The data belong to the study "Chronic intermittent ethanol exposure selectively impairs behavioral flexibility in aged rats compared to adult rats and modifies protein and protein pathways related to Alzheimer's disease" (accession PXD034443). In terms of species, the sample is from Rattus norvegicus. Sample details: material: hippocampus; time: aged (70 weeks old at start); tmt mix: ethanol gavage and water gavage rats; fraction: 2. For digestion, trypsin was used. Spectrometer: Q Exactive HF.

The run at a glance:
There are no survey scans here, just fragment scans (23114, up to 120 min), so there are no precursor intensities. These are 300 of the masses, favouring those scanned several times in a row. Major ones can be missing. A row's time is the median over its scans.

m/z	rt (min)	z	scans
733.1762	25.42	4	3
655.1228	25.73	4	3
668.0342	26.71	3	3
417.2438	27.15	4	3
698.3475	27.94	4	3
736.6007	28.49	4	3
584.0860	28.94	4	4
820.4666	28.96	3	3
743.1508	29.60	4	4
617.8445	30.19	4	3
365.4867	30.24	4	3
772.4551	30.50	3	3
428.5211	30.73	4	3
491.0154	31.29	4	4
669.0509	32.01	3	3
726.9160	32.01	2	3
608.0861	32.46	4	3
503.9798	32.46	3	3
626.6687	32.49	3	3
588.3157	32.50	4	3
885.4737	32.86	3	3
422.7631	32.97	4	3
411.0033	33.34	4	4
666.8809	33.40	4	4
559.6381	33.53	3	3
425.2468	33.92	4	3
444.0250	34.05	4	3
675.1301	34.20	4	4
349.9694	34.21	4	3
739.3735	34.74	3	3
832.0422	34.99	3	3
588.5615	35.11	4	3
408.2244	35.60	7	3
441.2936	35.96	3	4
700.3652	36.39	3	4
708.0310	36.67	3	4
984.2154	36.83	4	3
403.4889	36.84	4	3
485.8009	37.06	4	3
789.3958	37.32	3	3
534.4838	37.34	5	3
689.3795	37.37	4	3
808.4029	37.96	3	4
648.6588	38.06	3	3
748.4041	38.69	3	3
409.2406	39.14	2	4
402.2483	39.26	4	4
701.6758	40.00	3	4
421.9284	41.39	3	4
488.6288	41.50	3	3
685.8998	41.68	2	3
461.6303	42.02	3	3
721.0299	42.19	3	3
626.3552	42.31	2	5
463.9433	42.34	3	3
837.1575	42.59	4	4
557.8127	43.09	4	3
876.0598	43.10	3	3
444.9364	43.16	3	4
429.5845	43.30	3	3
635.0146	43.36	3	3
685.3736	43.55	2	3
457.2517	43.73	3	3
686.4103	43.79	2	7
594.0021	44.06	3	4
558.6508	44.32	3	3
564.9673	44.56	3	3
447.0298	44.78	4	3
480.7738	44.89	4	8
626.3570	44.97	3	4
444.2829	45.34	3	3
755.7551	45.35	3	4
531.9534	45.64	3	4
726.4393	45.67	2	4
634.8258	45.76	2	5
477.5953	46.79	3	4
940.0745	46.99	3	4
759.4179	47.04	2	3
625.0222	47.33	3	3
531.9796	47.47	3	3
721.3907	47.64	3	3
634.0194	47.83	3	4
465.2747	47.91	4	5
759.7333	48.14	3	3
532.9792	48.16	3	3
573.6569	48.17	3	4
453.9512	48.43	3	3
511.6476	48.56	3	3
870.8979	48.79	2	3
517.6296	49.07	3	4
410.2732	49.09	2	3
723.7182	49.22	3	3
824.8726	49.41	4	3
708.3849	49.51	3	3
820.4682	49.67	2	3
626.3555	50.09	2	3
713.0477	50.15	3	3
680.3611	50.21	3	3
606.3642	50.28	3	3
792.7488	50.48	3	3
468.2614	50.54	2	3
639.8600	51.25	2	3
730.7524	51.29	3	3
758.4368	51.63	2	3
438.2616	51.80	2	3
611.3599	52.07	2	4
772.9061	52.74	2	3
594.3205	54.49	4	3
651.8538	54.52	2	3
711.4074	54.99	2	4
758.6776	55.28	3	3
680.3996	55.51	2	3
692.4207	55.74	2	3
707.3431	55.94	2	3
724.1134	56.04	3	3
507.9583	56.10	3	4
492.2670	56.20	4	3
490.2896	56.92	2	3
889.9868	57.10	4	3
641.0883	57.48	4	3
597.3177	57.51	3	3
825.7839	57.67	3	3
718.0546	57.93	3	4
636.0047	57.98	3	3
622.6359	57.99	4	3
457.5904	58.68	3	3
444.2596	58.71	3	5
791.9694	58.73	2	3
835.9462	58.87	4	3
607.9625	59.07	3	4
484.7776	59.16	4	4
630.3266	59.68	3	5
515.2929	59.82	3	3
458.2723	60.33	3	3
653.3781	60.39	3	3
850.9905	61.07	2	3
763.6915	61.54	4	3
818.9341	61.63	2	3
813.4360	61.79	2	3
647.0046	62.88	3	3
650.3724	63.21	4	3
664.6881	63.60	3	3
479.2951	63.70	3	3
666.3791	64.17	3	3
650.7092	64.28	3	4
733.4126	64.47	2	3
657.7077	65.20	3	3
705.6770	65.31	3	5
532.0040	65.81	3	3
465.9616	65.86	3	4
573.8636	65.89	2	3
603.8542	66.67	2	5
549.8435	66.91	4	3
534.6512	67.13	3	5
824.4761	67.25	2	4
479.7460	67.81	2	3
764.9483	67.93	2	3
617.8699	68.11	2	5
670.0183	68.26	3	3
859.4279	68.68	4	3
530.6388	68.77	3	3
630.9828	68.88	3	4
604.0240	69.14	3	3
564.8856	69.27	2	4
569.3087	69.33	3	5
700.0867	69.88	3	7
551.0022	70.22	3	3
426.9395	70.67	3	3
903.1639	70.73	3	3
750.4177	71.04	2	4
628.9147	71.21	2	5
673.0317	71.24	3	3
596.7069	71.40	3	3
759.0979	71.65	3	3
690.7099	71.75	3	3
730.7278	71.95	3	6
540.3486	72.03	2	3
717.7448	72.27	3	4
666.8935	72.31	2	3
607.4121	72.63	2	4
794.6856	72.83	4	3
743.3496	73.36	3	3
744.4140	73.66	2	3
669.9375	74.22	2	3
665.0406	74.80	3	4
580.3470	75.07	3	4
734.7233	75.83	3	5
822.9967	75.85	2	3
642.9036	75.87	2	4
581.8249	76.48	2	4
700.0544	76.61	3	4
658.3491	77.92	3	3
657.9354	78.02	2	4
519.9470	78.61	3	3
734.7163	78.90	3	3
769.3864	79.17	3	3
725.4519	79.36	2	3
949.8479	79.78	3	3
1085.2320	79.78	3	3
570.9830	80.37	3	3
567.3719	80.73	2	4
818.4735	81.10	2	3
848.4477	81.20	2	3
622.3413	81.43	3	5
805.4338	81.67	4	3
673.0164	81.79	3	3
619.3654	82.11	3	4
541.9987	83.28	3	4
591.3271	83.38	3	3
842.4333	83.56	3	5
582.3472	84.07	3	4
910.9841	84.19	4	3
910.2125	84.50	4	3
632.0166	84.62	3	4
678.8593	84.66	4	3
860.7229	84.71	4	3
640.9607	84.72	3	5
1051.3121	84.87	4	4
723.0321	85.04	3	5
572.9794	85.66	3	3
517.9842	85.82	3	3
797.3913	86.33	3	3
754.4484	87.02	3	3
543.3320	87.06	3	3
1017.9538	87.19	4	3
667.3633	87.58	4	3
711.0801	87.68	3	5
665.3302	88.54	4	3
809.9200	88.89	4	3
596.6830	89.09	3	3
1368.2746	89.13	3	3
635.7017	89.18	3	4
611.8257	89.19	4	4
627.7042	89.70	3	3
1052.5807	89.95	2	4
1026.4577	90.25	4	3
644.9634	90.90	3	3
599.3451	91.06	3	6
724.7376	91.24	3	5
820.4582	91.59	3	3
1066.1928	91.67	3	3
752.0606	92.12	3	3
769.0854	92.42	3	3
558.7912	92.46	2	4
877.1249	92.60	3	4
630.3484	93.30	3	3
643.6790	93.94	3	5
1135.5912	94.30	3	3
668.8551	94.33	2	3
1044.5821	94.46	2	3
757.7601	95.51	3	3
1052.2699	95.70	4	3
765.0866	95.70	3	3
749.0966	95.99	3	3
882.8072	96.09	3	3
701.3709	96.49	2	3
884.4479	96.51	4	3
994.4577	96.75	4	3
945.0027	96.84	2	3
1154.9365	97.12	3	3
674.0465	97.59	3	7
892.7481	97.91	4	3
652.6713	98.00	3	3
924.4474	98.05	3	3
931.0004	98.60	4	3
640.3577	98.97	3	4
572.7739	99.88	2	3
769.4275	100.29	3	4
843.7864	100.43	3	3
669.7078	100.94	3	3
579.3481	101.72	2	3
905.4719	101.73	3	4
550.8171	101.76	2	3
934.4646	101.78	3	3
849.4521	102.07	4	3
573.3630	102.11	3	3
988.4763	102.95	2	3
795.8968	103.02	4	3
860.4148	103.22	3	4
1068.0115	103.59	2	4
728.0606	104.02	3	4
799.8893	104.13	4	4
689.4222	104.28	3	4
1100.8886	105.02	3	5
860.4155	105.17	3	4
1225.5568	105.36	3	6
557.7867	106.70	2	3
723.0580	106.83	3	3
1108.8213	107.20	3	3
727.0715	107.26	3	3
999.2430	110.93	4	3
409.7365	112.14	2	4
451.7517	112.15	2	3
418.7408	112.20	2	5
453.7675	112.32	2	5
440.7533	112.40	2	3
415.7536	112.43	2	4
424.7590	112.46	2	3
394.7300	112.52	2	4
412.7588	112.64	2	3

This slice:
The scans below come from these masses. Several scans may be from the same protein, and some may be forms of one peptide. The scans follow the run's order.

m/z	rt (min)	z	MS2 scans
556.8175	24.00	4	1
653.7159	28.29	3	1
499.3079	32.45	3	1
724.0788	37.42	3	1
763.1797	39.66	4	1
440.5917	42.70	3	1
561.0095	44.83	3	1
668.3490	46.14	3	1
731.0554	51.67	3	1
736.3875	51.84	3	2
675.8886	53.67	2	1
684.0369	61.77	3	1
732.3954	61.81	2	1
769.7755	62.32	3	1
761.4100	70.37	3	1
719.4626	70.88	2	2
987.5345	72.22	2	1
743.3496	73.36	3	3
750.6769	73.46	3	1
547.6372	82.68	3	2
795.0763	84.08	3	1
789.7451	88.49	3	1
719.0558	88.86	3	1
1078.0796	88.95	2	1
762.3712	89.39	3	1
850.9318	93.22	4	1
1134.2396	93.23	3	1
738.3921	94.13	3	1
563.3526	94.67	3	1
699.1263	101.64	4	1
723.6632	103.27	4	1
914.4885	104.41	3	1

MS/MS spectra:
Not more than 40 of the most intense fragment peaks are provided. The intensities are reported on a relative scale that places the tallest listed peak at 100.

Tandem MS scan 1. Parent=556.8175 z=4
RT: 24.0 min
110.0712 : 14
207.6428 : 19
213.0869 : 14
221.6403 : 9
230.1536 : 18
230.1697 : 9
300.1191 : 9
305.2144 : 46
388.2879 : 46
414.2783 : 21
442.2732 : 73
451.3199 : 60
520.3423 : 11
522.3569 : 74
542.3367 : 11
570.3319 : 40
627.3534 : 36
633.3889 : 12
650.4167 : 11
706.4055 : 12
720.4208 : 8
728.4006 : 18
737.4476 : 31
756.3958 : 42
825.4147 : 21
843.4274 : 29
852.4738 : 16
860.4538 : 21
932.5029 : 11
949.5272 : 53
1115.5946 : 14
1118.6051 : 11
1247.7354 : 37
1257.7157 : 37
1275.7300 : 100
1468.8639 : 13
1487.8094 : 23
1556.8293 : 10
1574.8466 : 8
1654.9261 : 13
Sequences that fit:
1. (tmtpro)-HQGESK(tmtpro)PDSQAK(tmtpro) - firm, 99%
Interpreted peaks: 110.0712 imm H; 213.0869 int. PD; 221.6403 b1++; 300.1191 int. PDS; 305.2144 whole tag; 414.2783 a1+; 442.2732 b1+; 451.3199 y1+; 520.3423 int. SK(tmtpro); 522.3569 y2+; 542.3367 a2+; 570.3319 b2+; 627.3534 b3+; 633.3889 y3-NH3+; 650.4167 y3+; 706.4055 int. GESK(tmtpro); 720.4208 y4-NH3+; 728.4006 a4+; 737.4476 y4+; 756.3958 b4+; 825.4147 b5-H2O+; 843.4274 b5+; 852.4738 y5+; 932.5029 y6-NH3+; 949.5272 y6+; 1247.7354 a6+; 1257.7157 b6-H2O+; 1275.7300 b6+; 1468.8639 y8+; 1487.8094 b8+; 1556.8293 b9-H2O+; 1574.8466 b9+; 1654.9261 y10+

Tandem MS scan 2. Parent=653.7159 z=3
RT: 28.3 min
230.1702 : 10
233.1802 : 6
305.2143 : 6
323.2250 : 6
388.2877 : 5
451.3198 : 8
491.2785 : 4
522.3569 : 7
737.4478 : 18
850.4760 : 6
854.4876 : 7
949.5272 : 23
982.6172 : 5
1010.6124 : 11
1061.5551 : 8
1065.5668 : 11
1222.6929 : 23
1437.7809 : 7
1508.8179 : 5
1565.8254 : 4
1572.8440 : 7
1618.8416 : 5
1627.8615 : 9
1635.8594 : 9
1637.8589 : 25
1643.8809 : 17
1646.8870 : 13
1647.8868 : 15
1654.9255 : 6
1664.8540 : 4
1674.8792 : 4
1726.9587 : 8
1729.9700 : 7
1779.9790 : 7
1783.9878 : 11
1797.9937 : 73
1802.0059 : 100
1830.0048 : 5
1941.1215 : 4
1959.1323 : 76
Compared with scan 1, this peptide measures about 265.12 Da lighter. The peaks in common include that scan's y1+, y2+, y4+ and y6+. Shifted by that mass: scan 1's b4+ to 491.2785 (b2+ here), b6+ to 1010.6124 (b4+ here), b8+ to 1222.6929 (b6+ here).
Sequences that fit:
1. (tmtpro)-GESK(tmtpro)PDSQAK(tmtpro) - firm, 99%
Interpreted peaks: 305.2143 whole tag; 451.3198 y1+; 491.2785 b2+; 522.3569 y2+; 737.4478 y4+; 949.5272 y6+; 982.6172 a4+; 1010.6124 b4+; 1222.6929 b6+; 1437.7809 b8+; 1508.8179 b9+; 1959.1323 p+

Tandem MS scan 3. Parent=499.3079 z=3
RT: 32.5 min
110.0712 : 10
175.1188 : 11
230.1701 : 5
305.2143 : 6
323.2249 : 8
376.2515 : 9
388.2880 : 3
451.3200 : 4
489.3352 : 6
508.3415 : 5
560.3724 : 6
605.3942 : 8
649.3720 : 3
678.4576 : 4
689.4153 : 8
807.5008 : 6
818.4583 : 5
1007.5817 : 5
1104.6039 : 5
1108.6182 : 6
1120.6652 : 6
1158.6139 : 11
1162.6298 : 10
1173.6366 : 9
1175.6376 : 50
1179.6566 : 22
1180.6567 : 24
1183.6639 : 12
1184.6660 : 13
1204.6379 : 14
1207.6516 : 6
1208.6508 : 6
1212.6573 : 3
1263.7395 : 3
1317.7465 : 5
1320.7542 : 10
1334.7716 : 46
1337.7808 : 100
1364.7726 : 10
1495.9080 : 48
Sequences that fit:
1. (tmtpro)-ALAEEAK(tmtpro)R - good, 90%
Interpreted peaks: 175.1188 y1+; 305.2143 whole tag; 376.2515 b1+; 489.3352 b2+; 560.3724 b3+; 678.4576 y3+; 689.4153 b4+; 807.5008 y4+; 818.4583 b5+; 1007.5817 y6+; 1120.6652 y7+; 1495.9080 p+

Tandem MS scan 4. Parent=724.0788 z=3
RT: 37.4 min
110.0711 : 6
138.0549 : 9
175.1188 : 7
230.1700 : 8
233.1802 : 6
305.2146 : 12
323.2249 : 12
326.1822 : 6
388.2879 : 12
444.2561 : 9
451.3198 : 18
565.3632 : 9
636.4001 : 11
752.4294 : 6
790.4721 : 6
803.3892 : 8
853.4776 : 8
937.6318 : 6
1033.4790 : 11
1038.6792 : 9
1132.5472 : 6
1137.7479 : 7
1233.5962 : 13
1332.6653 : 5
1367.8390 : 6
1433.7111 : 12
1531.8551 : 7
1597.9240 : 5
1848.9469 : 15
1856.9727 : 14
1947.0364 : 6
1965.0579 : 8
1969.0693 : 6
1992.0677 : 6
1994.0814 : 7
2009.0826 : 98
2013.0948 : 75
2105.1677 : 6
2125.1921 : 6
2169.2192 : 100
Sequences that fit:
1. (tmtpro)-K(tmtpro)TVTVTETEETPAR - firm, 99%
Interpreted peaks: 175.1188 y1+; 305.2146 whole tag; 326.1822 y3-NH3+; 444.2561 y4+; 803.3892 y7+; 937.6318 b3+; 1033.4790 y9+; 1038.6792 b4+; 1132.5472 y10+; 1137.7479 b5+; 1233.5962 y11+; 1332.6653 y12+; 1367.8390 b7+; 1433.7111 y13+; 1597.9240 b9+

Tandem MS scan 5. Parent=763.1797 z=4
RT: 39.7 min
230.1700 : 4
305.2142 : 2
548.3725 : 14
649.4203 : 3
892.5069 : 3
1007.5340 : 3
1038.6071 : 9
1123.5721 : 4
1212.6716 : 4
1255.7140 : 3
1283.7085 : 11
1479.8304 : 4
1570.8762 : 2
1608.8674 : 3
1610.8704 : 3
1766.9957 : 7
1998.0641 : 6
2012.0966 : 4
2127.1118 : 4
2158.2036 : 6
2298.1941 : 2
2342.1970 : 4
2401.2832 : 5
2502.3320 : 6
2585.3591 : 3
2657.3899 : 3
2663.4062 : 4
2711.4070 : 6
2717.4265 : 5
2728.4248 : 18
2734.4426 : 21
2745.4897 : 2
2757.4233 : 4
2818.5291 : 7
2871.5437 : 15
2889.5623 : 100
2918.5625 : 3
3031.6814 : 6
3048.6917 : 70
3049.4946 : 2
Sequences that fit:
1. (tmtpro)-GK(tmtpro)EDSSAPVMK(tmtpro)DENTPK(tmtpro) - firm, 99%
Interpreted peaks: 305.2142 whole tag; 548.3725 y2+; 649.4203 y3+; 892.5069 y5+; 1007.5340 y6+; 1038.6071 b4+; 1212.6716 b6+; 1255.7140 a7+; 1283.7085 b7+; 1479.8304 b9+; 1570.8762 y8+; 1610.8704 b10+; 1766.9957 y10+; 2012.0966 y13+; 2127.1118 y14+; 2158.2036 b12+; 2401.2832 b14+; 2502.3320 b15+

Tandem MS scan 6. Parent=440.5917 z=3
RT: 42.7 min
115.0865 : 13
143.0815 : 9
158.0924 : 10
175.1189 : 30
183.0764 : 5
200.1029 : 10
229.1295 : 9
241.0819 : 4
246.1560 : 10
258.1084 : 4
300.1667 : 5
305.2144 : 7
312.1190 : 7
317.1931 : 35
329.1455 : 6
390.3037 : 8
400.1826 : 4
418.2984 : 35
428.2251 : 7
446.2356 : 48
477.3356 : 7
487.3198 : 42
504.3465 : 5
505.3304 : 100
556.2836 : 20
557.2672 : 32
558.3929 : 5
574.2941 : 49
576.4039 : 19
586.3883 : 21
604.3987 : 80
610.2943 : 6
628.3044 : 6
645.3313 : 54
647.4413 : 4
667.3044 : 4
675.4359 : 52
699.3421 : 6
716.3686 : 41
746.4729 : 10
Sequences that fit:
1. (tmtpro)-LSVAAQEAAR - firm, 99%
Interpreted peaks: 115.0865 int. AA-CO; 143.0815 int. AA; 158.0924 y1-NH3+; 175.1189 y1+; 200.1029 int. AQ; 229.1295 y2-NH3+; 246.1560 y2+; 258.1084 int. QE; 300.1667 y3-NH3+; 305.2144 whole tag; 317.1931 y3+; 329.1455 int. AQE; 390.3037 a1+; 400.1826 int. AAQE; 418.2984 b1+; 428.2251 y4-H2O+; 446.2356 y4+; 477.3356 a2+; 487.3198 b2-H2O+; 505.3304 b2+; 556.2836 y5-H2O+; 557.2672 y5-NH3+; 574.2941 y5+; 576.4039 a3+; 586.3883 b3-H2O+; 604.3987 b3+; 628.3044 y6-NH3+; 645.3313 y6+; 647.4413 a4+; 675.4359 b4+; 699.3421 y7-NH3+; 716.3686 y7+; 746.4729 b5+

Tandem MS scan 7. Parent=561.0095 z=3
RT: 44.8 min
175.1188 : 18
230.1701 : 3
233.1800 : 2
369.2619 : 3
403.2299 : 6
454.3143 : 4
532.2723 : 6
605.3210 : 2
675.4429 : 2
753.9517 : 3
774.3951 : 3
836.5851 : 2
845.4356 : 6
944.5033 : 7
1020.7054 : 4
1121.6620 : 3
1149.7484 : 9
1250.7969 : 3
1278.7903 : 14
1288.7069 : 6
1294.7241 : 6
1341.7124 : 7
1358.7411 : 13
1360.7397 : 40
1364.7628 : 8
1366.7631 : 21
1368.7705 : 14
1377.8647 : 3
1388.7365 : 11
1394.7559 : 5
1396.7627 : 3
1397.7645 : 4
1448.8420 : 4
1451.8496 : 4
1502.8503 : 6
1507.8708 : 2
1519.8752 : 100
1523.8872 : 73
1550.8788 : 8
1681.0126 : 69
Sequences that fit:
1. (tmtpro)-K(tmtpro)VALEEVER - firm, 99%
Interpreted peaks: 175.1188 y1+; 369.2619 b1++; 403.2299 y3+; 454.3143 b3++; 532.2723 y4+; 753.9517 b8++; 774.3951 y6+; 836.5851 b2+; 845.4356 y7+; 944.5033 y8+; 1020.7054 b4+; 1149.7484 b5+; 1250.7969 a6+; 1278.7903 b6+; 1377.8647 b7+; 1681.0126 p+

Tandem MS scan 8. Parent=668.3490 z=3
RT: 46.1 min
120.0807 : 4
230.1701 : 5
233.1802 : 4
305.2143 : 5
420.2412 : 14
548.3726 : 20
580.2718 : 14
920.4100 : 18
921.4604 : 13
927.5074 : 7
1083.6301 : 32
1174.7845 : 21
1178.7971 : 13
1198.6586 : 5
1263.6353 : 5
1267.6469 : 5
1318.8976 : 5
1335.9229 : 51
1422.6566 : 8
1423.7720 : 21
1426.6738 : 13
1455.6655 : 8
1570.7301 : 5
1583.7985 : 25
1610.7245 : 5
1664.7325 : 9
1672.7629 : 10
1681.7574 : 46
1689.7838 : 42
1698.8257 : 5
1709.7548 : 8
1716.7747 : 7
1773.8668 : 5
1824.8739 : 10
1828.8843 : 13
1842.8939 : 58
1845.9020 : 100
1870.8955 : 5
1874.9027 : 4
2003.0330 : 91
Sequences that fit:
1. (tmtpro)-DC(cam)PQDFMTRPK(tmtpro) - firm, 99%
Interpreted peaks: 120.0807 imm F; 305.2143 whole tag; 420.2412 b1+; 548.3726 y2+; 580.2718 b2+; 920.4100 b5+; 1083.6301 y6+; 1198.6586 y7+; 1423.7720 y9+; 1455.6655 b9+; 1583.7985 y10+; 2003.0330 p+

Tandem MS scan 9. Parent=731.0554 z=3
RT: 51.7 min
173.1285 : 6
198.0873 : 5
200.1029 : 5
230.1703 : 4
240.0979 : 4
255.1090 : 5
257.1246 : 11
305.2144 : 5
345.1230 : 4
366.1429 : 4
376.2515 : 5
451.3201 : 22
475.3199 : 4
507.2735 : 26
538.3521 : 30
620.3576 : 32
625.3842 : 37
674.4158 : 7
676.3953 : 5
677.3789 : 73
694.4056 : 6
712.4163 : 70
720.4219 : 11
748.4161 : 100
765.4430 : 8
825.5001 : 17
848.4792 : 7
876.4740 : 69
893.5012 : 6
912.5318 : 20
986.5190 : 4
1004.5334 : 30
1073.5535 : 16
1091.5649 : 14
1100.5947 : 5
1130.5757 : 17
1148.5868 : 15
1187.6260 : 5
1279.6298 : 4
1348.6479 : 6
Sequences that fit:
1. (tmtpro)-SDIGAQQSGMSLSSSK(tmtpro) - firm, 99%
Interpreted peaks: 200.1029 int. AQ; 257.1246 int. QQ; 305.2144 whole tag; 451.3201 y1+; 507.2735 b2+; 538.3521 y2+; 620.3576 b3+; 625.3842 y3+; 677.3789 b4+; 694.4056 y4-H2O+; 712.4163 y4+; 720.4219 a5+; 748.4161 b5+; 825.5001 y5+; 848.4792 a6+; 876.4740 b6+; 912.5318 y6+; 986.5190 b7-H2O+; 1004.5334 b7+; 1073.5535 b8-H2O+; 1091.5649 b8+; 1100.5947 y8+; 1130.5757 b9-H2O+; 1148.5868 b9+; 1187.6260 y9+; 1279.6298 b10+; 1348.6479 b11-H2O+

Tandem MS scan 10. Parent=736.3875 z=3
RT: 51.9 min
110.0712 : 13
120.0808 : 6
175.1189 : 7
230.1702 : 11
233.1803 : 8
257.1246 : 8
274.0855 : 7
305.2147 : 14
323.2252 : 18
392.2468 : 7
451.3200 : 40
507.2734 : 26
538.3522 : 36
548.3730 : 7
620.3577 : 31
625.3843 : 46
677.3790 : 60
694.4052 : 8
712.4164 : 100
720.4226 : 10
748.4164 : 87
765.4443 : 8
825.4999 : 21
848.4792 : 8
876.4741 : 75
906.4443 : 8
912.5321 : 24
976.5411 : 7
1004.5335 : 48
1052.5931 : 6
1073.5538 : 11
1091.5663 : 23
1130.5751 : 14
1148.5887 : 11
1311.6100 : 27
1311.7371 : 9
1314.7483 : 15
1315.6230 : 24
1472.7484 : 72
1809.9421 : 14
Relative to scan 9, this peptide measures about 16.00 Da heavier. The peaks in common include scan 9's b8+, b9+, y1+, y2+, y3+, y4+, y5+ and y6+.
Sequences that fit:
1. (tmtpro)-SDIGAQQSGM(ox)SLSSSK(tmtpro) - firm, 99%
Interpreted peaks: 257.1246 int. QQ; 305.2147 whole tag; 392.2468 b1+; 451.3200 y1+; 507.2734 b2+; 538.3522 y2+; 620.3577 b3+; 625.3843 y3+; 677.3790 b4+; 694.4052 y4-H2O+; 712.4164 y4+; 720.4226 a5+; 748.4164 b5+; 825.4999 y5+; 848.4792 a6+; 876.4741 b6+; 912.5321 y6+; 976.5411 a7+; 1004.5335 b7+; 1052.5931 y8-CH4SO+; 1073.5538 b8-H2O+; 1091.5663 b8+; 1130.5751 b9-H2O+; 1148.5887 b9+

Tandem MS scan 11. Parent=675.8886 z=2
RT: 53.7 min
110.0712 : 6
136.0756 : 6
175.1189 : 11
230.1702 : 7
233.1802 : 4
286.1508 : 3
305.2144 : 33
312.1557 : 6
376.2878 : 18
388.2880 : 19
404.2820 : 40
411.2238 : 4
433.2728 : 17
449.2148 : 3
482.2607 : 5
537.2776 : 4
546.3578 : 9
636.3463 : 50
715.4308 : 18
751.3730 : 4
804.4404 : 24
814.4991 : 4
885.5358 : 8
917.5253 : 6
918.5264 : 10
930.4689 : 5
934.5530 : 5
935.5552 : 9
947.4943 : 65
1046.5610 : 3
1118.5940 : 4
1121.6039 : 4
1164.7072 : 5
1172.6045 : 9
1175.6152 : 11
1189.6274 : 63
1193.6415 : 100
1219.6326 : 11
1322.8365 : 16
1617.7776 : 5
Sequences that fit:
1. (tmtpro)-VPVDVAYQR - firm, 99%
Interpreted peaks: 136.0756 imm Y; 175.1189 y1+; 286.1508 y2-NH3+; 305.2144 whole tag; 312.1557 int. PVD; 376.2878 a1+; 404.2820 b1+; 411.2238 int. PVDV; 449.2148 y3-NH3+; 482.2607 int. PVDVA; 537.2776 y4+; 636.3463 y5+; 715.4308 b4+; 751.3730 y6+; 814.4991 b5+; 885.5358 b6+; 930.4689 y8-NH3+; 947.4943 y8+

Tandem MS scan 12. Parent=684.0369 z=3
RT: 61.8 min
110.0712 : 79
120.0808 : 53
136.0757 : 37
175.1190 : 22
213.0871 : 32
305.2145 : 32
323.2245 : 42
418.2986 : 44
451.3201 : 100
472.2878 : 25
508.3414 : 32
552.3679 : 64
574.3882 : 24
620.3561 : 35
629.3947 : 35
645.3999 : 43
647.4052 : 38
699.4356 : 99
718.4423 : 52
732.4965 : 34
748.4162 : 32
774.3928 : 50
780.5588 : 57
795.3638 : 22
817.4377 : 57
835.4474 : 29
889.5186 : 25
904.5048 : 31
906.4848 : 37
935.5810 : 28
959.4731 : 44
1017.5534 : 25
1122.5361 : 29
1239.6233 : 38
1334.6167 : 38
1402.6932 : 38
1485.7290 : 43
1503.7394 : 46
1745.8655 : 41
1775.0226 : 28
Sequences that fit:
1. (tmtpro)-LSDQSASSN(deam)GVFTK(tmtpro) - good, 90%
Interpreted peaks: 120.0808 imm F; 305.2145 whole tag; 418.2986 b1+; 451.3201 y1+; 552.3679 y2+; 620.3561 b3+; 699.4356 y3+; 748.4162 b4+; 817.4377 b5-H2O+; 835.4474 b5+; 906.4848 b6+

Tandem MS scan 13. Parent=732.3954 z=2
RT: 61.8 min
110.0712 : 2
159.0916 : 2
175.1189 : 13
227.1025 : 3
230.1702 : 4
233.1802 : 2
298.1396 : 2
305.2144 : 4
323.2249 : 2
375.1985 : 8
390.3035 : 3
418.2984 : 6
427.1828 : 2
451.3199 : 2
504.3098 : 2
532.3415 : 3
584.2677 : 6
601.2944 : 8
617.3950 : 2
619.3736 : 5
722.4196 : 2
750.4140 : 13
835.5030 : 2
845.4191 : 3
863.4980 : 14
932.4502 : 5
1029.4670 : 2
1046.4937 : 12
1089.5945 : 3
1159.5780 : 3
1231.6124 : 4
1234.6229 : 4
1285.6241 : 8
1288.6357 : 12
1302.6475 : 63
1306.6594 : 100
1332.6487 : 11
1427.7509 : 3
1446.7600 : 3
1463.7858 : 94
Sequences that fit:
1. (tmtpro)-LNSMLPEAER - firm, 99%
Interpreted peaks: 175.1189 y1+; 298.1396 int. PEA; 305.2144 whole tag; 375.1985 y3+; 390.3035 a1+; 418.2984 b1+; 427.1828 int. PEAE; 532.3415 b2+; 584.2677 y5-NH3+; 601.2944 y5+; 619.3736 b3+; 722.4196 a4+; 750.4140 b4+; 835.5030 a5+; 845.4191 y7+; 863.4980 b5+; 932.4502 y8+; 1029.4670 y9-NH3+; 1046.4937 y9+; 1089.5945 b7+; 1463.7858 p+

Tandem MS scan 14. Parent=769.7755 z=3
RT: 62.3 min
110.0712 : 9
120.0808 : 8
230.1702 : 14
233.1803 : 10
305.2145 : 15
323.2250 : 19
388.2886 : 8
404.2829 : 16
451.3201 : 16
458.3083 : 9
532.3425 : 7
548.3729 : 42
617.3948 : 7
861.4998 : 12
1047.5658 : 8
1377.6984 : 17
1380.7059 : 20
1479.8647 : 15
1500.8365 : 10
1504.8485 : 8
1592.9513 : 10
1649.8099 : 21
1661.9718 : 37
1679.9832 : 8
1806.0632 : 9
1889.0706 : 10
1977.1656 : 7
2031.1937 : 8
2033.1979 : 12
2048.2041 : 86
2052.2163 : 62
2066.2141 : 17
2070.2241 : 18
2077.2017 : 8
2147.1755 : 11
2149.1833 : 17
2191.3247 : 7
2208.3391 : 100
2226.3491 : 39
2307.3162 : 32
Sequences that fit: unassigned

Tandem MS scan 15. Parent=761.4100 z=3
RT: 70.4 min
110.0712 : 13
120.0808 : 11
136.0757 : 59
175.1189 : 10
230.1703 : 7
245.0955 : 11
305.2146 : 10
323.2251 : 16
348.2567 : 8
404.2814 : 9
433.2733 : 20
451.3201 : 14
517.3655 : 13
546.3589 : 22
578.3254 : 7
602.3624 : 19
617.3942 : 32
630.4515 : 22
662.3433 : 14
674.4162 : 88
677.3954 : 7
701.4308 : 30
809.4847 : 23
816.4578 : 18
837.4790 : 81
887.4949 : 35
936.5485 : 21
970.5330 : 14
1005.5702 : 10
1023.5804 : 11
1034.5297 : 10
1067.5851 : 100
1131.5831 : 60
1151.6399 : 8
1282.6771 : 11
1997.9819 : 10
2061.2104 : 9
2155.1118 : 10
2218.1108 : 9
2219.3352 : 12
Sequences that fit:
1. (tmtpro)-QIAGYVSQPM(ox)ADVSVLQR - firm, 99%
Interpreted peaks: 136.0757 imm Y; 175.1189 y1+; 245.0955 int. PM(ox); 305.2146 whole tag; 433.2733 b1+; 546.3589 b2+; 602.3624 y5+; 617.3942 b3+; 674.4162 b4+; 701.4308 y6+; 809.4847 a5+; 816.4578 y7+; 837.4790 b5+; 887.4949 y8+; 936.5485 b6+; 970.5330 y9-CH4SO+; 1005.5702 b7-H2O+; 1023.5804 b7+; 1034.5297 y9+; 1067.5851 y10-CH4SO+; 1131.5831 y10+; 1151.6399 b8+; 1282.6771 y12-CH4SO+

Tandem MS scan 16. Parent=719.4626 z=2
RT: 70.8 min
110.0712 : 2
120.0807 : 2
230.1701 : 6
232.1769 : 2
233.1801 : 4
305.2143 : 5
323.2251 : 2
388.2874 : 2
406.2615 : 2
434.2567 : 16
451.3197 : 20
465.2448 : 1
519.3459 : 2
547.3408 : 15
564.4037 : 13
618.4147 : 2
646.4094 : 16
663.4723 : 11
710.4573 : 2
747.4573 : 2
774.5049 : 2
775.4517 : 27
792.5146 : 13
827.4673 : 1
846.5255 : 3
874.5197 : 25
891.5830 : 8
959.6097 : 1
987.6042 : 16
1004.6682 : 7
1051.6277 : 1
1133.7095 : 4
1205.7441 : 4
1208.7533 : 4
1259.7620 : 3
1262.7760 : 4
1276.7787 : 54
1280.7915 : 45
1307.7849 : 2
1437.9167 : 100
Sequences that fit:
1. (tmtpro)-ELVEVIK(tmtpro) - firm, 99%
Interpreted peaks: 305.2143 whole tag; 406.2615 a1+; 434.2567 b1+; 451.3197 y1+; 519.3459 a2+; 547.3408 b2+; 564.4037 y2+; 618.4147 a3+; 646.4094 b3+; 663.4723 y3+; 710.4573 p-H2O++; 747.4573 a4+; 774.5049 y4-H2O+; 775.4517 b4+; 792.5146 y4+; 846.5255 a5+; 874.5197 b5+; 891.5830 y5+; 959.6097 a6+; 987.6042 b6+; 1004.6682 y6+; 1437.9167 p+

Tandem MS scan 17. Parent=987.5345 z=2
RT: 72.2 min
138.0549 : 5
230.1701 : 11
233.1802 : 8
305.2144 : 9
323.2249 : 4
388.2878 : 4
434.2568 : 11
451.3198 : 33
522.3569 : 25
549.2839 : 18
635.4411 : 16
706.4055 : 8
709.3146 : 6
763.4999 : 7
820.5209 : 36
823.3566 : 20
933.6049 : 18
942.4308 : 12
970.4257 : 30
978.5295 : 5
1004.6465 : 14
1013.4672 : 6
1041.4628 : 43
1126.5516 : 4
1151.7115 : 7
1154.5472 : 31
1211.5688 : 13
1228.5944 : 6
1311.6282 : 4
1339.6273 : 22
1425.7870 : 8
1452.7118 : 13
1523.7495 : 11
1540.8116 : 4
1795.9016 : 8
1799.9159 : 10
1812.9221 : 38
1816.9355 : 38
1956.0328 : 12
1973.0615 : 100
Sequences that fit:
1. (tmtpro)-EDC(cam)NFALGQLAK(tmtpro) - firm, 99%
Interpreted peaks: 305.2144 whole tag; 434.2568 b1+; 451.3198 y1+; 522.3569 y2+; 549.2839 b2+; 635.4411 y3+; 709.3146 b3+; 763.4999 y4+; 820.5209 y5+; 823.3566 b4+; 933.6049 y6+; 942.4308 a5+; 970.4257 b5+; 978.5295 p-H2O++; 1004.6465 y7+; 1013.4672 a6+; 1041.4628 b6+; 1126.5516 a7+; 1151.7115 y8+; 1154.5472 b7+; 1211.5688 b8+; 1311.6282 a9+; 1339.6273 b9+; 1425.7870 y10+; 1452.7118 b10+; 1523.7495 b11+; 1540.8116 y11+

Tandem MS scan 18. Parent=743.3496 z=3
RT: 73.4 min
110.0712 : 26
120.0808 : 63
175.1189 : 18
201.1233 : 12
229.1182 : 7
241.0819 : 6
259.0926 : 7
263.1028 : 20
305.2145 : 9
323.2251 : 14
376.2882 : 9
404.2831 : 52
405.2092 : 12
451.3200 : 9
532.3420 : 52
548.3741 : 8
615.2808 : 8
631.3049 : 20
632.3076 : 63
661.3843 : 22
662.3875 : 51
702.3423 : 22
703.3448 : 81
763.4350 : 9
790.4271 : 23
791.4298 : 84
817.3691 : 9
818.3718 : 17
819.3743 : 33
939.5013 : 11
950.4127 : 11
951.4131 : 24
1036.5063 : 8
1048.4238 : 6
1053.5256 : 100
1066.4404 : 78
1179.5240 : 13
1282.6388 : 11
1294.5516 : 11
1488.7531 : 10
Sequences that fit:
1. (tmtpro)-VQEEFDIDMDAPETER - firm, 99%
Interpreted peaks: 120.0808 imm F; 175.1189 y1+; 305.2145 whole tag; 376.2882 a1+; 404.2831 b1+; 405.2092 y3+; 532.3420 b2+; 631.3049 y5+; 661.3843 b3+; 702.3423 y6+; 790.4271 b4+; 817.3691 y7+

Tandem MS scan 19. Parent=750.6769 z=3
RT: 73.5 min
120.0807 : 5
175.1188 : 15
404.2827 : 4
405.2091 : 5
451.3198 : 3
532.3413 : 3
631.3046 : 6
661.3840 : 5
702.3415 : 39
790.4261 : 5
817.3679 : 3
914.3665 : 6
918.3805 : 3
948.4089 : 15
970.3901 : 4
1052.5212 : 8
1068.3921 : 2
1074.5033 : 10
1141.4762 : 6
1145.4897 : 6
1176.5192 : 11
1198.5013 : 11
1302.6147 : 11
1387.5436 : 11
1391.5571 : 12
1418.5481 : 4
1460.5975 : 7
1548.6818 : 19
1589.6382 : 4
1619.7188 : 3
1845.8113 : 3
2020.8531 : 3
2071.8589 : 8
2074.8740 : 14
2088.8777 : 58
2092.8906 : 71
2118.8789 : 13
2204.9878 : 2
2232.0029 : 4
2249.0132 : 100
Compared with scan 18, the neutral mass is about 21.98 Da heavier. Shared peaks include that scan's b2+, b3+, b4+, y1+, y3+, y5+, y6+ and y7+.
Sequences that fit:
1. (tmtpro)-VQEEFDIDMDAPETER plus a sodium ion in place of a proton (+21.982 Da), site not determined - good, 90%
Interpreted peaks: 120.0807 imm F; 175.1188 y1+; 404.2827 b1+; 405.2091 y3+; 532.3413 b2+; 631.3046 y5+; 661.3840 b3+; 702.3415 y6+; 790.4261 b4+; 817.3679 y7+; 948.4089 y8+; 1074.5033 b6+; 1176.5192 y10+; 1302.6147 b8+; 1460.5975 y12+; 1548.6818 b10+; 1589.6382 y13+; 1619.7188 b11+; 1845.8113 b13+

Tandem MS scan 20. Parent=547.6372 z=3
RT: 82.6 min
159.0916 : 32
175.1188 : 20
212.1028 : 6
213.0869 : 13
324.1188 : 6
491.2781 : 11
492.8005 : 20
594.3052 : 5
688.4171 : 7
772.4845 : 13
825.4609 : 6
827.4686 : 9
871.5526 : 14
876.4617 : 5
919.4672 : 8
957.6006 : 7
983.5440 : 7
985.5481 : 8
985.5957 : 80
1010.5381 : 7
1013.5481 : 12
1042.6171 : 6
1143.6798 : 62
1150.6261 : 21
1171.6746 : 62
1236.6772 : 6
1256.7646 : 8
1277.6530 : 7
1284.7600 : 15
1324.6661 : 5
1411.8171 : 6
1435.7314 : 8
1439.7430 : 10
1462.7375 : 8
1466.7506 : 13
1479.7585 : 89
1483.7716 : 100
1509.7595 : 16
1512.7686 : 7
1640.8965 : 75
Sequences that fit:
1. (tmtpro)-GEITPELLGVMR plus a sodium ion in place of a proton (+21.982 Da), site not determined - speculative, 35%
2. another sequence or form - fair, 65%
Interpreted peaks: 175.1188 y1+; 491.2781 b2+; 688.4171 y6+; 919.4672 y8-NH3+; 1150.6261 y10+; 1236.6772 b9+; 1640.8965 p+

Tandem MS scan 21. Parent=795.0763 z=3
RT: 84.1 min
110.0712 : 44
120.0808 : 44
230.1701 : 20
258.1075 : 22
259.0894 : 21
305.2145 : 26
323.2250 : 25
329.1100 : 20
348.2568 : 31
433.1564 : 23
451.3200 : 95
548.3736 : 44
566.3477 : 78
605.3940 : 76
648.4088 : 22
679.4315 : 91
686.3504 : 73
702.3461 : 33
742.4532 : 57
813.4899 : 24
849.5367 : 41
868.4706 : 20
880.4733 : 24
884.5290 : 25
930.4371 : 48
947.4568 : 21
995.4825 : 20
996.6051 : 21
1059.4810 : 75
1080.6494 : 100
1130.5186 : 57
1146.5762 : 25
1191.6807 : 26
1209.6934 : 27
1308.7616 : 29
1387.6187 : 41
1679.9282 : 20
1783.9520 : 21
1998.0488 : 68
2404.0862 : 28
Sequences that fit:
1. (tmtpro)-YM(ox)SPMEAQEFGILDK(tmtpro) - tentative, 55%
2. (tmtpro)-YMSPM(ox)EAQEFGILDK(tmtpro) - tentative, 45%
Interpreted peaks (first sequence): 120.0808 imm F; 305.2145 whole tag; 451.3200 y1+; 566.3477 y2+; 679.4315 y3+; 702.3461 b3+; 849.5367 y5+; 930.4371 b5+; 995.4825 b6-CH4SO+; 996.6051 y6+; 1059.4810 b6+; 1130.5186 b7+; 1387.6187 b9+

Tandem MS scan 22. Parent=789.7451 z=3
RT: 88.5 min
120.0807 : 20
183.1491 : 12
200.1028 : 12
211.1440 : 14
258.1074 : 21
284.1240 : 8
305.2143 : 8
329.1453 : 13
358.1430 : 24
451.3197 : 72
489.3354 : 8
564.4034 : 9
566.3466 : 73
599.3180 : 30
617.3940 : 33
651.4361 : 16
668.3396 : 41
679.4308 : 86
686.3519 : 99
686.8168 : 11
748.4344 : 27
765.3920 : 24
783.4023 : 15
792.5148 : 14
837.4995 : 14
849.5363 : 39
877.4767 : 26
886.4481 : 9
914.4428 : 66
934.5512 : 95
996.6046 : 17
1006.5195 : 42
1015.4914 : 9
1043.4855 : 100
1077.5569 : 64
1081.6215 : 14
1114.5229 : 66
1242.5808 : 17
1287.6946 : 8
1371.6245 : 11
Sequences that fit:
1. (tmtpro)-YMSPMEAQEFGILDK(tmtpro) - firm, 99%
Interpreted peaks: 120.0807 imm F; 200.1028 int. AQ; 258.1074 int. QE; 305.2143 whole tag; 329.1453 int. EAQ; 358.1430 int. PME; 451.3197 y1+; 566.3466 y2+; 599.3180 b2+; 668.3396 b3-H2O+; 679.4308 y3+; 686.3519 b3+; 765.3920 b4-H2O+; 783.4023 b4+; 792.5148 y4+; 849.5363 y5+; 886.4481 a5+; 914.4428 b5+; 996.6046 y6+; 1015.4914 a6+; 1043.4855 b6+; 1114.5229 b7+; 1242.5808 b8+; 1371.6245 b9+
Probable co-eluting peptide: (tmtpro)-LAQMEEAPLFPGESIK(tmtpro) [z=3] - 489.3354 b2+; 564.4034 y2+; 617.3940 b3+; 651.4361 y3+; 748.4344 b4+; 837.4995 y5+; 877.4767 b5+; 934.5512 y6+; 1006.5195 b6+; 1077.5569 b7+; 1081.6215 y7+; 1287.6946 b9+

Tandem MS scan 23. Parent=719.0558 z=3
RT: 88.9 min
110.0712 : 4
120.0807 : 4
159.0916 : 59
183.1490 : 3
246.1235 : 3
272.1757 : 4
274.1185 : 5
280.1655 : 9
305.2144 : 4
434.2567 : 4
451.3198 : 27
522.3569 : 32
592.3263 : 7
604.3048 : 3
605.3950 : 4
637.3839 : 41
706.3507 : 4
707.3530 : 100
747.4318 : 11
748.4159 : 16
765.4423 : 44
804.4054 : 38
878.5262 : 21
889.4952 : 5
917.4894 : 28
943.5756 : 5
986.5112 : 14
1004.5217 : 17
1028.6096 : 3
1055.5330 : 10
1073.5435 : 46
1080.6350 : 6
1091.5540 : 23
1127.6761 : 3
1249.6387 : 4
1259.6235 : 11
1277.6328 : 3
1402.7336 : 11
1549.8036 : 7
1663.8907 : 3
Sequences that fit:
1. (tmtpro)-ESADPLSSWLQDAK(tmtpro) - firm, 99%
Interpreted peaks: 159.0916 imm W; 246.1235 int. SW-CO; 274.1185 int. SW; 305.2144 whole tag; 434.2567 b1+; 451.3198 y1+; 522.3569 y2+; 592.3263 b3+; 637.3839 y3+; 707.3530 b4+; 747.4318 y4-H2O+; 748.4159 y4-NH3+; 765.4423 y4+; 804.4054 b5+; 878.5262 y5+; 889.4952 a6+; 917.4894 b6+; 986.5112 b7-H2O+; 1004.5217 b7+; 1073.5435 b8-H2O+; 1091.5540 b8+; 1249.6387 a9+; 1259.6235 b9-H2O+; 1277.6328 b9+

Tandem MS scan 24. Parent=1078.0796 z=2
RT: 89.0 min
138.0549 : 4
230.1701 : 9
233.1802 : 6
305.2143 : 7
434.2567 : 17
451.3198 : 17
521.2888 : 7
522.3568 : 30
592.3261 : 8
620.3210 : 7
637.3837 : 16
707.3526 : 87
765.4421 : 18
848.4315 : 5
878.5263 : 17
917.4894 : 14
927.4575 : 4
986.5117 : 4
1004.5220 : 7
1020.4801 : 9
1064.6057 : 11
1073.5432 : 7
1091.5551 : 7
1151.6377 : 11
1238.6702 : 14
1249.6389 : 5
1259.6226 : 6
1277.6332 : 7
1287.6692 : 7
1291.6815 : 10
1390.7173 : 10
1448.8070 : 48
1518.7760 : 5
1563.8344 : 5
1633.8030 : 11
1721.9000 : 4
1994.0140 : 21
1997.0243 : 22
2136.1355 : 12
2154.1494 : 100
Same neutral mass as scan 23, at another charge and at about the same time. The peaks in common include scan 23's b7+, b8+, b9+, y1+, y2+, y3+, y4+ and y5+.
Sequences that fit:
1. (tmtpro)-ESADPLSSWLQDAK(tmtpro) - firm, 99%
Interpreted peaks: 305.2143 whole tag; 434.2567 b1+; 451.3198 y1+; 521.2888 b2+; 522.3568 y2+; 592.3261 b3+; 637.3837 y3+; 707.3526 b4+; 765.4421 y4+; 878.5263 y5+; 917.4894 b6+; 986.5117 b7-H2O+; 1004.5220 b7+; 1064.6057 y6+; 1073.5432 b8-H2O+; 1091.5551 b8+; 1151.6377 y7+; 1238.6702 y8+; 1249.6389 a9+; 1259.6226 b9-H2O+; 1277.6332 b9+; 1390.7173 b10+; 1448.8070 y10+; 1518.7760 b11+; 1563.8344 y11+; 1633.8030 b12+; 1721.9000 y13+

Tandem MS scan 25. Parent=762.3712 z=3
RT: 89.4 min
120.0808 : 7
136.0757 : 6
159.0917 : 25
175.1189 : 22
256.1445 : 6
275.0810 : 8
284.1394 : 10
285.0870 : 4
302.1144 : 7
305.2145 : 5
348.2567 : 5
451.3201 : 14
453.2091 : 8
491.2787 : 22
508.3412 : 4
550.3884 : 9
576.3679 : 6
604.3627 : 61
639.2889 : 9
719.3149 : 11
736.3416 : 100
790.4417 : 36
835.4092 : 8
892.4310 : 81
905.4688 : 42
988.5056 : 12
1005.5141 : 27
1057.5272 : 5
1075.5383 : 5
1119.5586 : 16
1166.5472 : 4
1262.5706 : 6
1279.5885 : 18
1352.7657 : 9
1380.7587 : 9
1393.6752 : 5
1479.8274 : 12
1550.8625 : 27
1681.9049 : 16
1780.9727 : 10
Sequences that fit:
1. (tmtpro)-GELWDTC(cam)NIGVPWYDR - firm, 99%
Interpreted peaks: 136.0757 imm Y; 159.0917 imm W; 175.1189 y1+; 256.1445 int. PW-CO; 275.0810 int. C(cam)N; 284.1394 int. PW; 302.1144 int. WD; 305.2145 whole tag; 453.2091 y3+; 491.2787 b2+; 576.3679 a3+; 604.3627 b3+; 639.2889 y4+; 719.3149 y5-NH3+; 736.3416 y5+; 790.4417 b4+; 835.4092 y6+; 892.4310 y7+; 905.4688 b5+; 988.5056 b6-H2O+; 1005.5141 y8+; 1119.5586 y9+; 1166.5472 b7+; 1262.5706 b8-H2O+; 1279.5885 y10+; 1393.6752 b9+

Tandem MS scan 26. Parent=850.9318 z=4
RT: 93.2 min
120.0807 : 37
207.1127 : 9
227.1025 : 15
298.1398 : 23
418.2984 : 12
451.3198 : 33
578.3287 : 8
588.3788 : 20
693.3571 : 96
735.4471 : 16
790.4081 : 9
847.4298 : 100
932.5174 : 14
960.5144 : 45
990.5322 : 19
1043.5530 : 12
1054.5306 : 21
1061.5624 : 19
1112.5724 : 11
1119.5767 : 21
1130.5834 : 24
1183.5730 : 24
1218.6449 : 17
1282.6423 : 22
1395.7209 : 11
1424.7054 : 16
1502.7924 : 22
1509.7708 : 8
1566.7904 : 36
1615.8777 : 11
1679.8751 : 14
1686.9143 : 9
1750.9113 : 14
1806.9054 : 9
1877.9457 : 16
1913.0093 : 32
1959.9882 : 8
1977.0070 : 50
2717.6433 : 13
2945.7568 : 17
Sequences that fit:
1. (tmtpro)-IC(cam)DPGLTSFEPEALGNLVEGM(ox)DFHK(tmtpro) - firm, 99%
Interpreted peaks: 120.0807 imm F; 227.1025 int. EP; 298.1398 int. PEA; 418.2984 b1+; 451.3198 y1+; 578.3287 b2+; 588.3788 y2+; 693.3571 b3+; 735.4471 y3+; 790.4081 b4+; 847.4298 b5+; 932.5174 a6+; 960.5144 b6+; 990.5322 y6-CH4SO+; 1043.5530 b7-H2O+; 1054.5306 y6+; 1061.5624 b7+; 1119.5767 y7-CH4SO+; 1130.5834 b8-H2O+; 1183.5730 y7+; 1218.6449 y8-CH4SO+; 1282.6423 y8+; 1395.7209 y9+; 1424.7054 b10+; 1502.7924 y11-CH4SO+; 1509.7708 y10+; 1566.7904 y11+; 1615.8777 y12-CH4SO+; 1679.8751 y12+; 1686.9143 y13-CH4SO+; 1750.9113 y13+; 1913.0093 y15-CH4SO+; 1959.9882 y15-NH3+; 1977.0070 y15+

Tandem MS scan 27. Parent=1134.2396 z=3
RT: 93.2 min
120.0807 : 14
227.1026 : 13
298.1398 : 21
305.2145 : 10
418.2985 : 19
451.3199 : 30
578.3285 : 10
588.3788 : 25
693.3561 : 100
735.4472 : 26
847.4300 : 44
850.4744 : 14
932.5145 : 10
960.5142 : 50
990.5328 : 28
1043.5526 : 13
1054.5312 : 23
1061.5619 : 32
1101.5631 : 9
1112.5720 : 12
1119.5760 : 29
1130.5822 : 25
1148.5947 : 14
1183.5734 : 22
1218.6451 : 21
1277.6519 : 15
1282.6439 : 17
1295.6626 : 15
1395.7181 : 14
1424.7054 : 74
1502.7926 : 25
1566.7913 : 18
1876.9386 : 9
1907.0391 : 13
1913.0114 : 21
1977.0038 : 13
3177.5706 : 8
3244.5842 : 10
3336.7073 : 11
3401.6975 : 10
The same neutral mass as scan 26, at another charge and at about the same time. The peaks in common include scan 26's y2+, y3+, y6+, y7+, y8+, y9+, y11+ and y15+.
Sequences that fit:
1. (tmtpro)-IC(cam)DPGLTSFEPEALGNLVEGM(ox)DFHK(tmtpro) - firm, 99%
Interpreted peaks: 120.0807 imm F; 227.1026 int. EP; 298.1398 int. PEA; 305.2145 whole tag; 418.2985 b1+; 451.3199 y1+; 578.3285 b2+; 588.3788 y2+; 693.3561 b3+; 735.4472 y3+; 847.4300 b5+; 850.4744 y4+; 932.5145 a6+; 960.5142 b6+; 990.5328 y6-CH4SO+; 1043.5526 b7-H2O+; 1054.5312 y6+; 1061.5619 b7+; 1119.5760 y7-CH4SO+; 1130.5822 b8-H2O+; 1148.5947 b8+; 1183.5734 y7+; 1218.6451 y8-CH4SO+; 1277.6519 y20++; 1282.6439 y8+; 1295.6626 b9+; 1395.7181 y9+; 1424.7054 b10+; 1502.7926 y11-CH4SO+; 1566.7913 y11+; 1913.0114 y15-CH4SO+; 1977.0038 y15+

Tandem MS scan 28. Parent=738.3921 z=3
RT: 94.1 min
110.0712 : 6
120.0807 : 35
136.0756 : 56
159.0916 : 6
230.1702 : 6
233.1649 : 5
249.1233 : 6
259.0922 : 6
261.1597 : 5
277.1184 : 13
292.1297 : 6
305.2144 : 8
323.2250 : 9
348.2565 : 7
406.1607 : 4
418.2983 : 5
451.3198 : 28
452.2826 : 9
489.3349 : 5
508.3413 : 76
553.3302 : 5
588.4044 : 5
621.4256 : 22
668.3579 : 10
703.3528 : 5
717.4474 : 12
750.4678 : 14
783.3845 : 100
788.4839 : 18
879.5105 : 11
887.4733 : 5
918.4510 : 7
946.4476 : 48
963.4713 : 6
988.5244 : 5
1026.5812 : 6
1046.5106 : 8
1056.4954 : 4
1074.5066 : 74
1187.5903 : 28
Sequences that fit:
1. (tmtpro)-FTDDYQLFEELGK(tmtpro) - firm, 99%
Interpreted peaks: 120.0807 imm F; 136.0756 imm Y; 233.1649 int. LF-CO; 249.1233 int. FE-CO; 259.0922 int. EE; 261.1597 int. LF; 277.1184 int. FE; 292.1297 int. YQ; 305.2144 whole tag; 406.1607 int. FEE; 451.3198 y1+; 452.2826 b1+; 508.3413 y2+; 553.3302 b2+; 621.4256 y3+; 668.3579 b3+; 750.4678 y4+; 783.3845 b4+; 879.5105 y5+; 918.4510 a5+; 946.4476 b5+; 1026.5812 y6+; 1046.5106 a6+; 1056.4954 b6-H2O+; 1074.5066 b6+; 1187.5903 b7+

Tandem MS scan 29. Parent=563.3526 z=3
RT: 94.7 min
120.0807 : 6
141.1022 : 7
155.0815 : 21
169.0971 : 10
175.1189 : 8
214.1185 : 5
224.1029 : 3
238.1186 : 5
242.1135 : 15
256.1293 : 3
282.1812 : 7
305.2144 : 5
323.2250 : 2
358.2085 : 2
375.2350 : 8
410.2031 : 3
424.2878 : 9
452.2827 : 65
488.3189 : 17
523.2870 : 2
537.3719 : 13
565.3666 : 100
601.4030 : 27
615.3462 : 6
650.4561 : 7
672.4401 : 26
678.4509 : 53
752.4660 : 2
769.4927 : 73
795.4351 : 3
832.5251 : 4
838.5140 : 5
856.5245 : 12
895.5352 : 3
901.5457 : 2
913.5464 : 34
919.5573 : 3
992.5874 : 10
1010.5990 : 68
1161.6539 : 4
Sequences that fit:
1. (tmtpro)-FIIPGSPAIISIR - firm, 99%
Interpreted peaks: 120.0807 imm F; 141.1022 int. PA-CO; 155.0815 int. PG; 169.0971 int. PA; 175.1189 y1+; 224.1029 int. PGS-H2O; 238.1186 int. SPA-H2O; 242.1135 int. PGS; 256.1293 int. SPA; 282.1812 int. PAI; 305.2144 whole tag; 358.2085 y3-NH3+; 375.2350 y3+; 410.2031 int. PGSPA; 424.2878 a1+; 452.2827 b1+; 488.3189 y4+; 523.2870 int. PGSPAI; 537.3719 a2+; 565.3666 b2+; 601.4030 y5+; 650.4561 a3+; 672.4401 y6+; 678.4509 b3+; 752.4660 y7-NH3+; 769.4927 y7+; 832.5251 b5+; 838.5140 y8-H2O+; 856.5245 y8+; 895.5352 y9-H2O+; 901.5457 b6-H2O+; 913.5464 y9+; 919.5573 b6+; 992.5874 y10-H2O+; 1010.5990 y10+

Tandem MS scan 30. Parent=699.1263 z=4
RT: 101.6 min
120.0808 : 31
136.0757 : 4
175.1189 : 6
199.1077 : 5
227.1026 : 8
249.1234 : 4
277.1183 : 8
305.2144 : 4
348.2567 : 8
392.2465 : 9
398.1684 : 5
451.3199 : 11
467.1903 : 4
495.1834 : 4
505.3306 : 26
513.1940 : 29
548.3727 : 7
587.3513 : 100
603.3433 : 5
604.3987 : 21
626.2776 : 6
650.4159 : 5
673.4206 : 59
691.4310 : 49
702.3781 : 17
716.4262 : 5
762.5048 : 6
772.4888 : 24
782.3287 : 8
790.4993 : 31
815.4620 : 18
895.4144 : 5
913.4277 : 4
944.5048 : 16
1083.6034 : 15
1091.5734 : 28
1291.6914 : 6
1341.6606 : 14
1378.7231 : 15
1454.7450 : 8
Sequences that fit:
1. (tmtpro)-SLVSVPEGNDISSIFELDPTTLR - firm, 99%
Interpreted peaks: 120.0808 imm F; 175.1189 y1+; 199.1077 int. PT; 227.1026 int. PE; 249.1234 int. FE-CO; 277.1183 int. FE; 305.2144 whole tag; 392.2465 b1+; 398.1684 int. PEGN; 505.3306 b2+; 513.1940 int. PEGND; 587.3513 y5+; 604.3987 b3+; 626.2776 int. PEGNDI; 673.4206 b4-H2O+; 691.4310 b4+; 702.3781 y6+; 762.5048 a5+; 772.4888 b5-H2O+; 790.4993 b5+; 815.4620 y7+; 944.5048 y8+; 1091.5734 y9+; 1291.6914 y11+; 1378.7231 y12+

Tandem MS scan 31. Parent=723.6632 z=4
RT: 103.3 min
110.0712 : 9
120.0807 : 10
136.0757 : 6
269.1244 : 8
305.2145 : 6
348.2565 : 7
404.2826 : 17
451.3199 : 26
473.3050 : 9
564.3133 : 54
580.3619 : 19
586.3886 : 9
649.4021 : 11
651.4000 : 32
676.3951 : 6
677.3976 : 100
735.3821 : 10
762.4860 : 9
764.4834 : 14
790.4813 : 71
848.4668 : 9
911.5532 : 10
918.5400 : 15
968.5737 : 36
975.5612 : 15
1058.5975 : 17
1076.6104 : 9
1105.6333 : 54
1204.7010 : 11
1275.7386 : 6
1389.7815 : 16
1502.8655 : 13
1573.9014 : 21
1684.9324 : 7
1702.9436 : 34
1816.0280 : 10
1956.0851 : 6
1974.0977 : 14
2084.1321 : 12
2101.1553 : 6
Sequences that fit:
1. (tmtpro)-VC(cam)LIQGTIEALNAVHGFIAEK(tmtpro) - firm, 99%
Interpreted peaks: 110.0712 imm H; 120.0807 imm F; 305.2145 whole tag; 404.2826 b1+; 451.3199 y1+; 564.3133 b2+; 580.3619 y2+; 649.4021 a3+; 651.4000 y3+; 677.3976 b3+; 762.4860 a4+; 764.4834 y4+; 790.4813 b4+; 911.5532 y5+; 918.5400 b5+; 968.5737 y6+; 975.5612 b6+; 1058.5975 b7-H2O+; 1076.6104 b7+; 1105.6333 y7+; 1204.7010 y8+; 1275.7386 y9+; 1389.7815 b10+; 1502.8655 b11+; 1573.9014 y12+; 1684.9324 y13-H2O+; 1702.9436 y13+; 1816.0280 y14+; 1956.0851 y16-H2O+; 1974.0977 y16+; 2084.1321 y17-H2O+

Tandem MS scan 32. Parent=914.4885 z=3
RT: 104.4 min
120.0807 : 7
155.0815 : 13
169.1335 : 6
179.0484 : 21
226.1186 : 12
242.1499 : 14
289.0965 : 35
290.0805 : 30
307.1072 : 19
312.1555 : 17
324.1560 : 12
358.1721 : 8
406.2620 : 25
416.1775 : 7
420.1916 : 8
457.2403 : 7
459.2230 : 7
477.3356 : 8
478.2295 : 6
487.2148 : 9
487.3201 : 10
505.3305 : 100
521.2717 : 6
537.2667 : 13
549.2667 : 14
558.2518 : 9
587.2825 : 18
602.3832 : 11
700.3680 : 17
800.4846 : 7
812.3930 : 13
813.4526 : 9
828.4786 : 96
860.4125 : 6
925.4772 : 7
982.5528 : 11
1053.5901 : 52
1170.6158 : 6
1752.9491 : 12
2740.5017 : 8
Sequences that fit:
1. (tmtpro)-TVPPEPGAPVDFQLLTQQVIQC(cam) - good, 90%
Interpreted peaks: 120.0807 imm F; 155.0815 int. PG; 179.0484 y1+; 226.1186 int. PGA; 242.1499 int. QL; 289.0965 y2-H2O+; 290.0805 y2-NH3+; 307.1072 y2+; 312.1555 int. PVD; 324.1560 int. PPE; 358.1721 int. TQQ; 406.2620 b1+; 420.1916 y3+; 457.2403 int. TQQV; 459.2230 int. PVDF; 477.3356 a2+; 478.2295 int. PPEPG; 487.3201 b2-H2O+; 505.3305 b2+; 537.2667 int. PGAPVD; 549.2667 int. PPEPGA; 587.2825 int. PVDFQ; 602.3832 b3+; 700.3680 int. PVDFQL; 800.4846 a5+; 828.4786 b5+; 982.5528 b7+; 1053.5901 b8+; 1752.9491 b14+

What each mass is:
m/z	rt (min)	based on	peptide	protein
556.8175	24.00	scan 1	(tmtpro)-HQGESK(tmtpro)PDSQAK(tmtpro)	a variant or close relative of Tceal5
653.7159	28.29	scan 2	(tmtpro)-GESK(tmtpro)PDSQAK(tmtpro)	Tceal5
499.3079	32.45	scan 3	(tmtpro)-ALAEEAK(tmtpro)R	a variant or close relative of Plec
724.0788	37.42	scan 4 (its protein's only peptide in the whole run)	(tmtpro)-K(tmtpro)TVTVTETEETPAR	Sde2 (rests on one peptide)
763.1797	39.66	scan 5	(tmtpro)-GK(tmtpro)EDSSAPVMK(tmtpro)DENTPK(tmtpro)	Dis3l2
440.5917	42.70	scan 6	(tmtpro)-LSVAAQEAAR	Plec
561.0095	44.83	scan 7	(tmtpro)-K(tmtpro)VALEEVER	Plec
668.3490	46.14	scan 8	(tmtpro)-DC(cam)PQDFMTRPK(tmtpro)	Dis3l2
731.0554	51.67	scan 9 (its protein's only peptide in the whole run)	(tmtpro)-SDIGAQQSGMSLSSSK(tmtpro)	Septin8 (rests on one peptide)
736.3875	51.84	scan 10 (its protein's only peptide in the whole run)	(tmtpro)-SDIGAQQSGM(ox)SLSSSK(tmtpro)	Septin8 (rests on one peptide)
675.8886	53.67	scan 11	(tmtpro)-VPVDVAYQR	Plec
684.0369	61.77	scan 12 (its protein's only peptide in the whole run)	(tmtpro)-LSDQSASSN(deam)GVFTK(tmtpro)	Tax1bp1 (rests on one peptide)
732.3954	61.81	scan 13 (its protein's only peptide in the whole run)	(tmtpro)-LNSMLPEAER	Borcs5 (rests on one peptide)
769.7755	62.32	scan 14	unknown	-
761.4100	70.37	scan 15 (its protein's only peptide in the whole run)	(tmtpro)-QIAGYVSQPM(ox)ADVSVLQR	Elmo2 (rests on one peptide)
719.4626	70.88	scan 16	(tmtpro)-ELVEVIK(tmtpro)	Itpr1
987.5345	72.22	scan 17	(tmtpro)-EDC(cam)NFALGQLAK(tmtpro)	Dis3l2
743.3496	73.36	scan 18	(tmtpro)-VQEEFDIDMDAPETER	Pcp4
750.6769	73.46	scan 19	(tmtpro)-VQEEFDIDMDAPETER with a sodium ion in place of a proton (+21.982 Da); the site is not settled	Pcp4
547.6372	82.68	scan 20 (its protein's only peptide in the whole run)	(tmtpro)-GEITPELLGVMR with a sodium ion in place of a proton (+21.982 Da); the site is not settled (only a guess)	Gnaz, if the peptide is right (rests on one peptide)
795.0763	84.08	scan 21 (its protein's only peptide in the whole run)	(tmtpro)-YM(ox)SPMEAQEFGILDK(tmtpro) (site uncertain)	Clpp (rests on one peptide)
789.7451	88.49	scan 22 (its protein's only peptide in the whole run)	(tmtpro)-YMSPMEAQEFGILDK(tmtpro)	Clpp (rests on one peptide)
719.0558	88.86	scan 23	(tmtpro)-ESADPLSSWLQDAK(tmtpro)	Plec
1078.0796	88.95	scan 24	(tmtpro)-ESADPLSSWLQDAK(tmtpro)	Plec
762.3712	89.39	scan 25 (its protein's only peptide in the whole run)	(tmtpro)-GELWDTC(cam)NIGVPWYDR	Gys1 (rests on one peptide)
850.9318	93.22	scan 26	(tmtpro)-IC(cam)DPGLTSFEPEALGNLVEGM(ox)DFHK(tmtpro)	Camk2g
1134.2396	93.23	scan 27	(tmtpro)-IC(cam)DPGLTSFEPEALGNLVEGM(ox)DFHK(tmtpro)	Camk2g
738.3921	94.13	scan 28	(tmtpro)-FTDDYQLFEELGK(tmtpro)	Camk2g
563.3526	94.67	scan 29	(tmtpro)-FIIPGSPAIISIR	Pcdha10
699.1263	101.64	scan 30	(tmtpro)-SLVSVPEGNDISSIFELDPTTLR	Itpr1
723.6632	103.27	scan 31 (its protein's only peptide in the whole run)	(tmtpro)-VC(cam)LIQGTIEALNAVHGFIAEK(tmtpro)	Nova1 (rests on one peptide)
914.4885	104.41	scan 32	(tmtpro)-TVPPEPGAPVDFQLLTQQVIQC(cam)	Git1

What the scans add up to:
- Scans 1 and 2: 2 peptides of Transcription elongation factor A like 5 (Tceal5, M0RDJ7) or of its close relatives.
- Scans 3, 6, 7, 11, 23 and 24: 5 peptides of Plectin (Plec, P30427) or of its close relatives.
- Scans 5, 8 and 17: 3 peptides of DIS3-like exonuclease 2 (Dis3l2, A0A0G2K6W6). These scans cover residues 213-229, 296-306 and 322-333 of its 890 residues.
- Scans 16 and 30: 2 peptides of Inositol 1,4,5-trisphosphate-gated calcium channel ITPR1 (Itpr1, P29994). These scans cover residues 354-376 and 2120-2126 of its 2750 residues.
- Scans 26, 27 and 28: 2 peptides of Calcium/calmodulin-dependent protein kinase type II subunit gamma (Camk2g, P11730). These scans cover residues 10-22 and 421-445 of its 527 residues.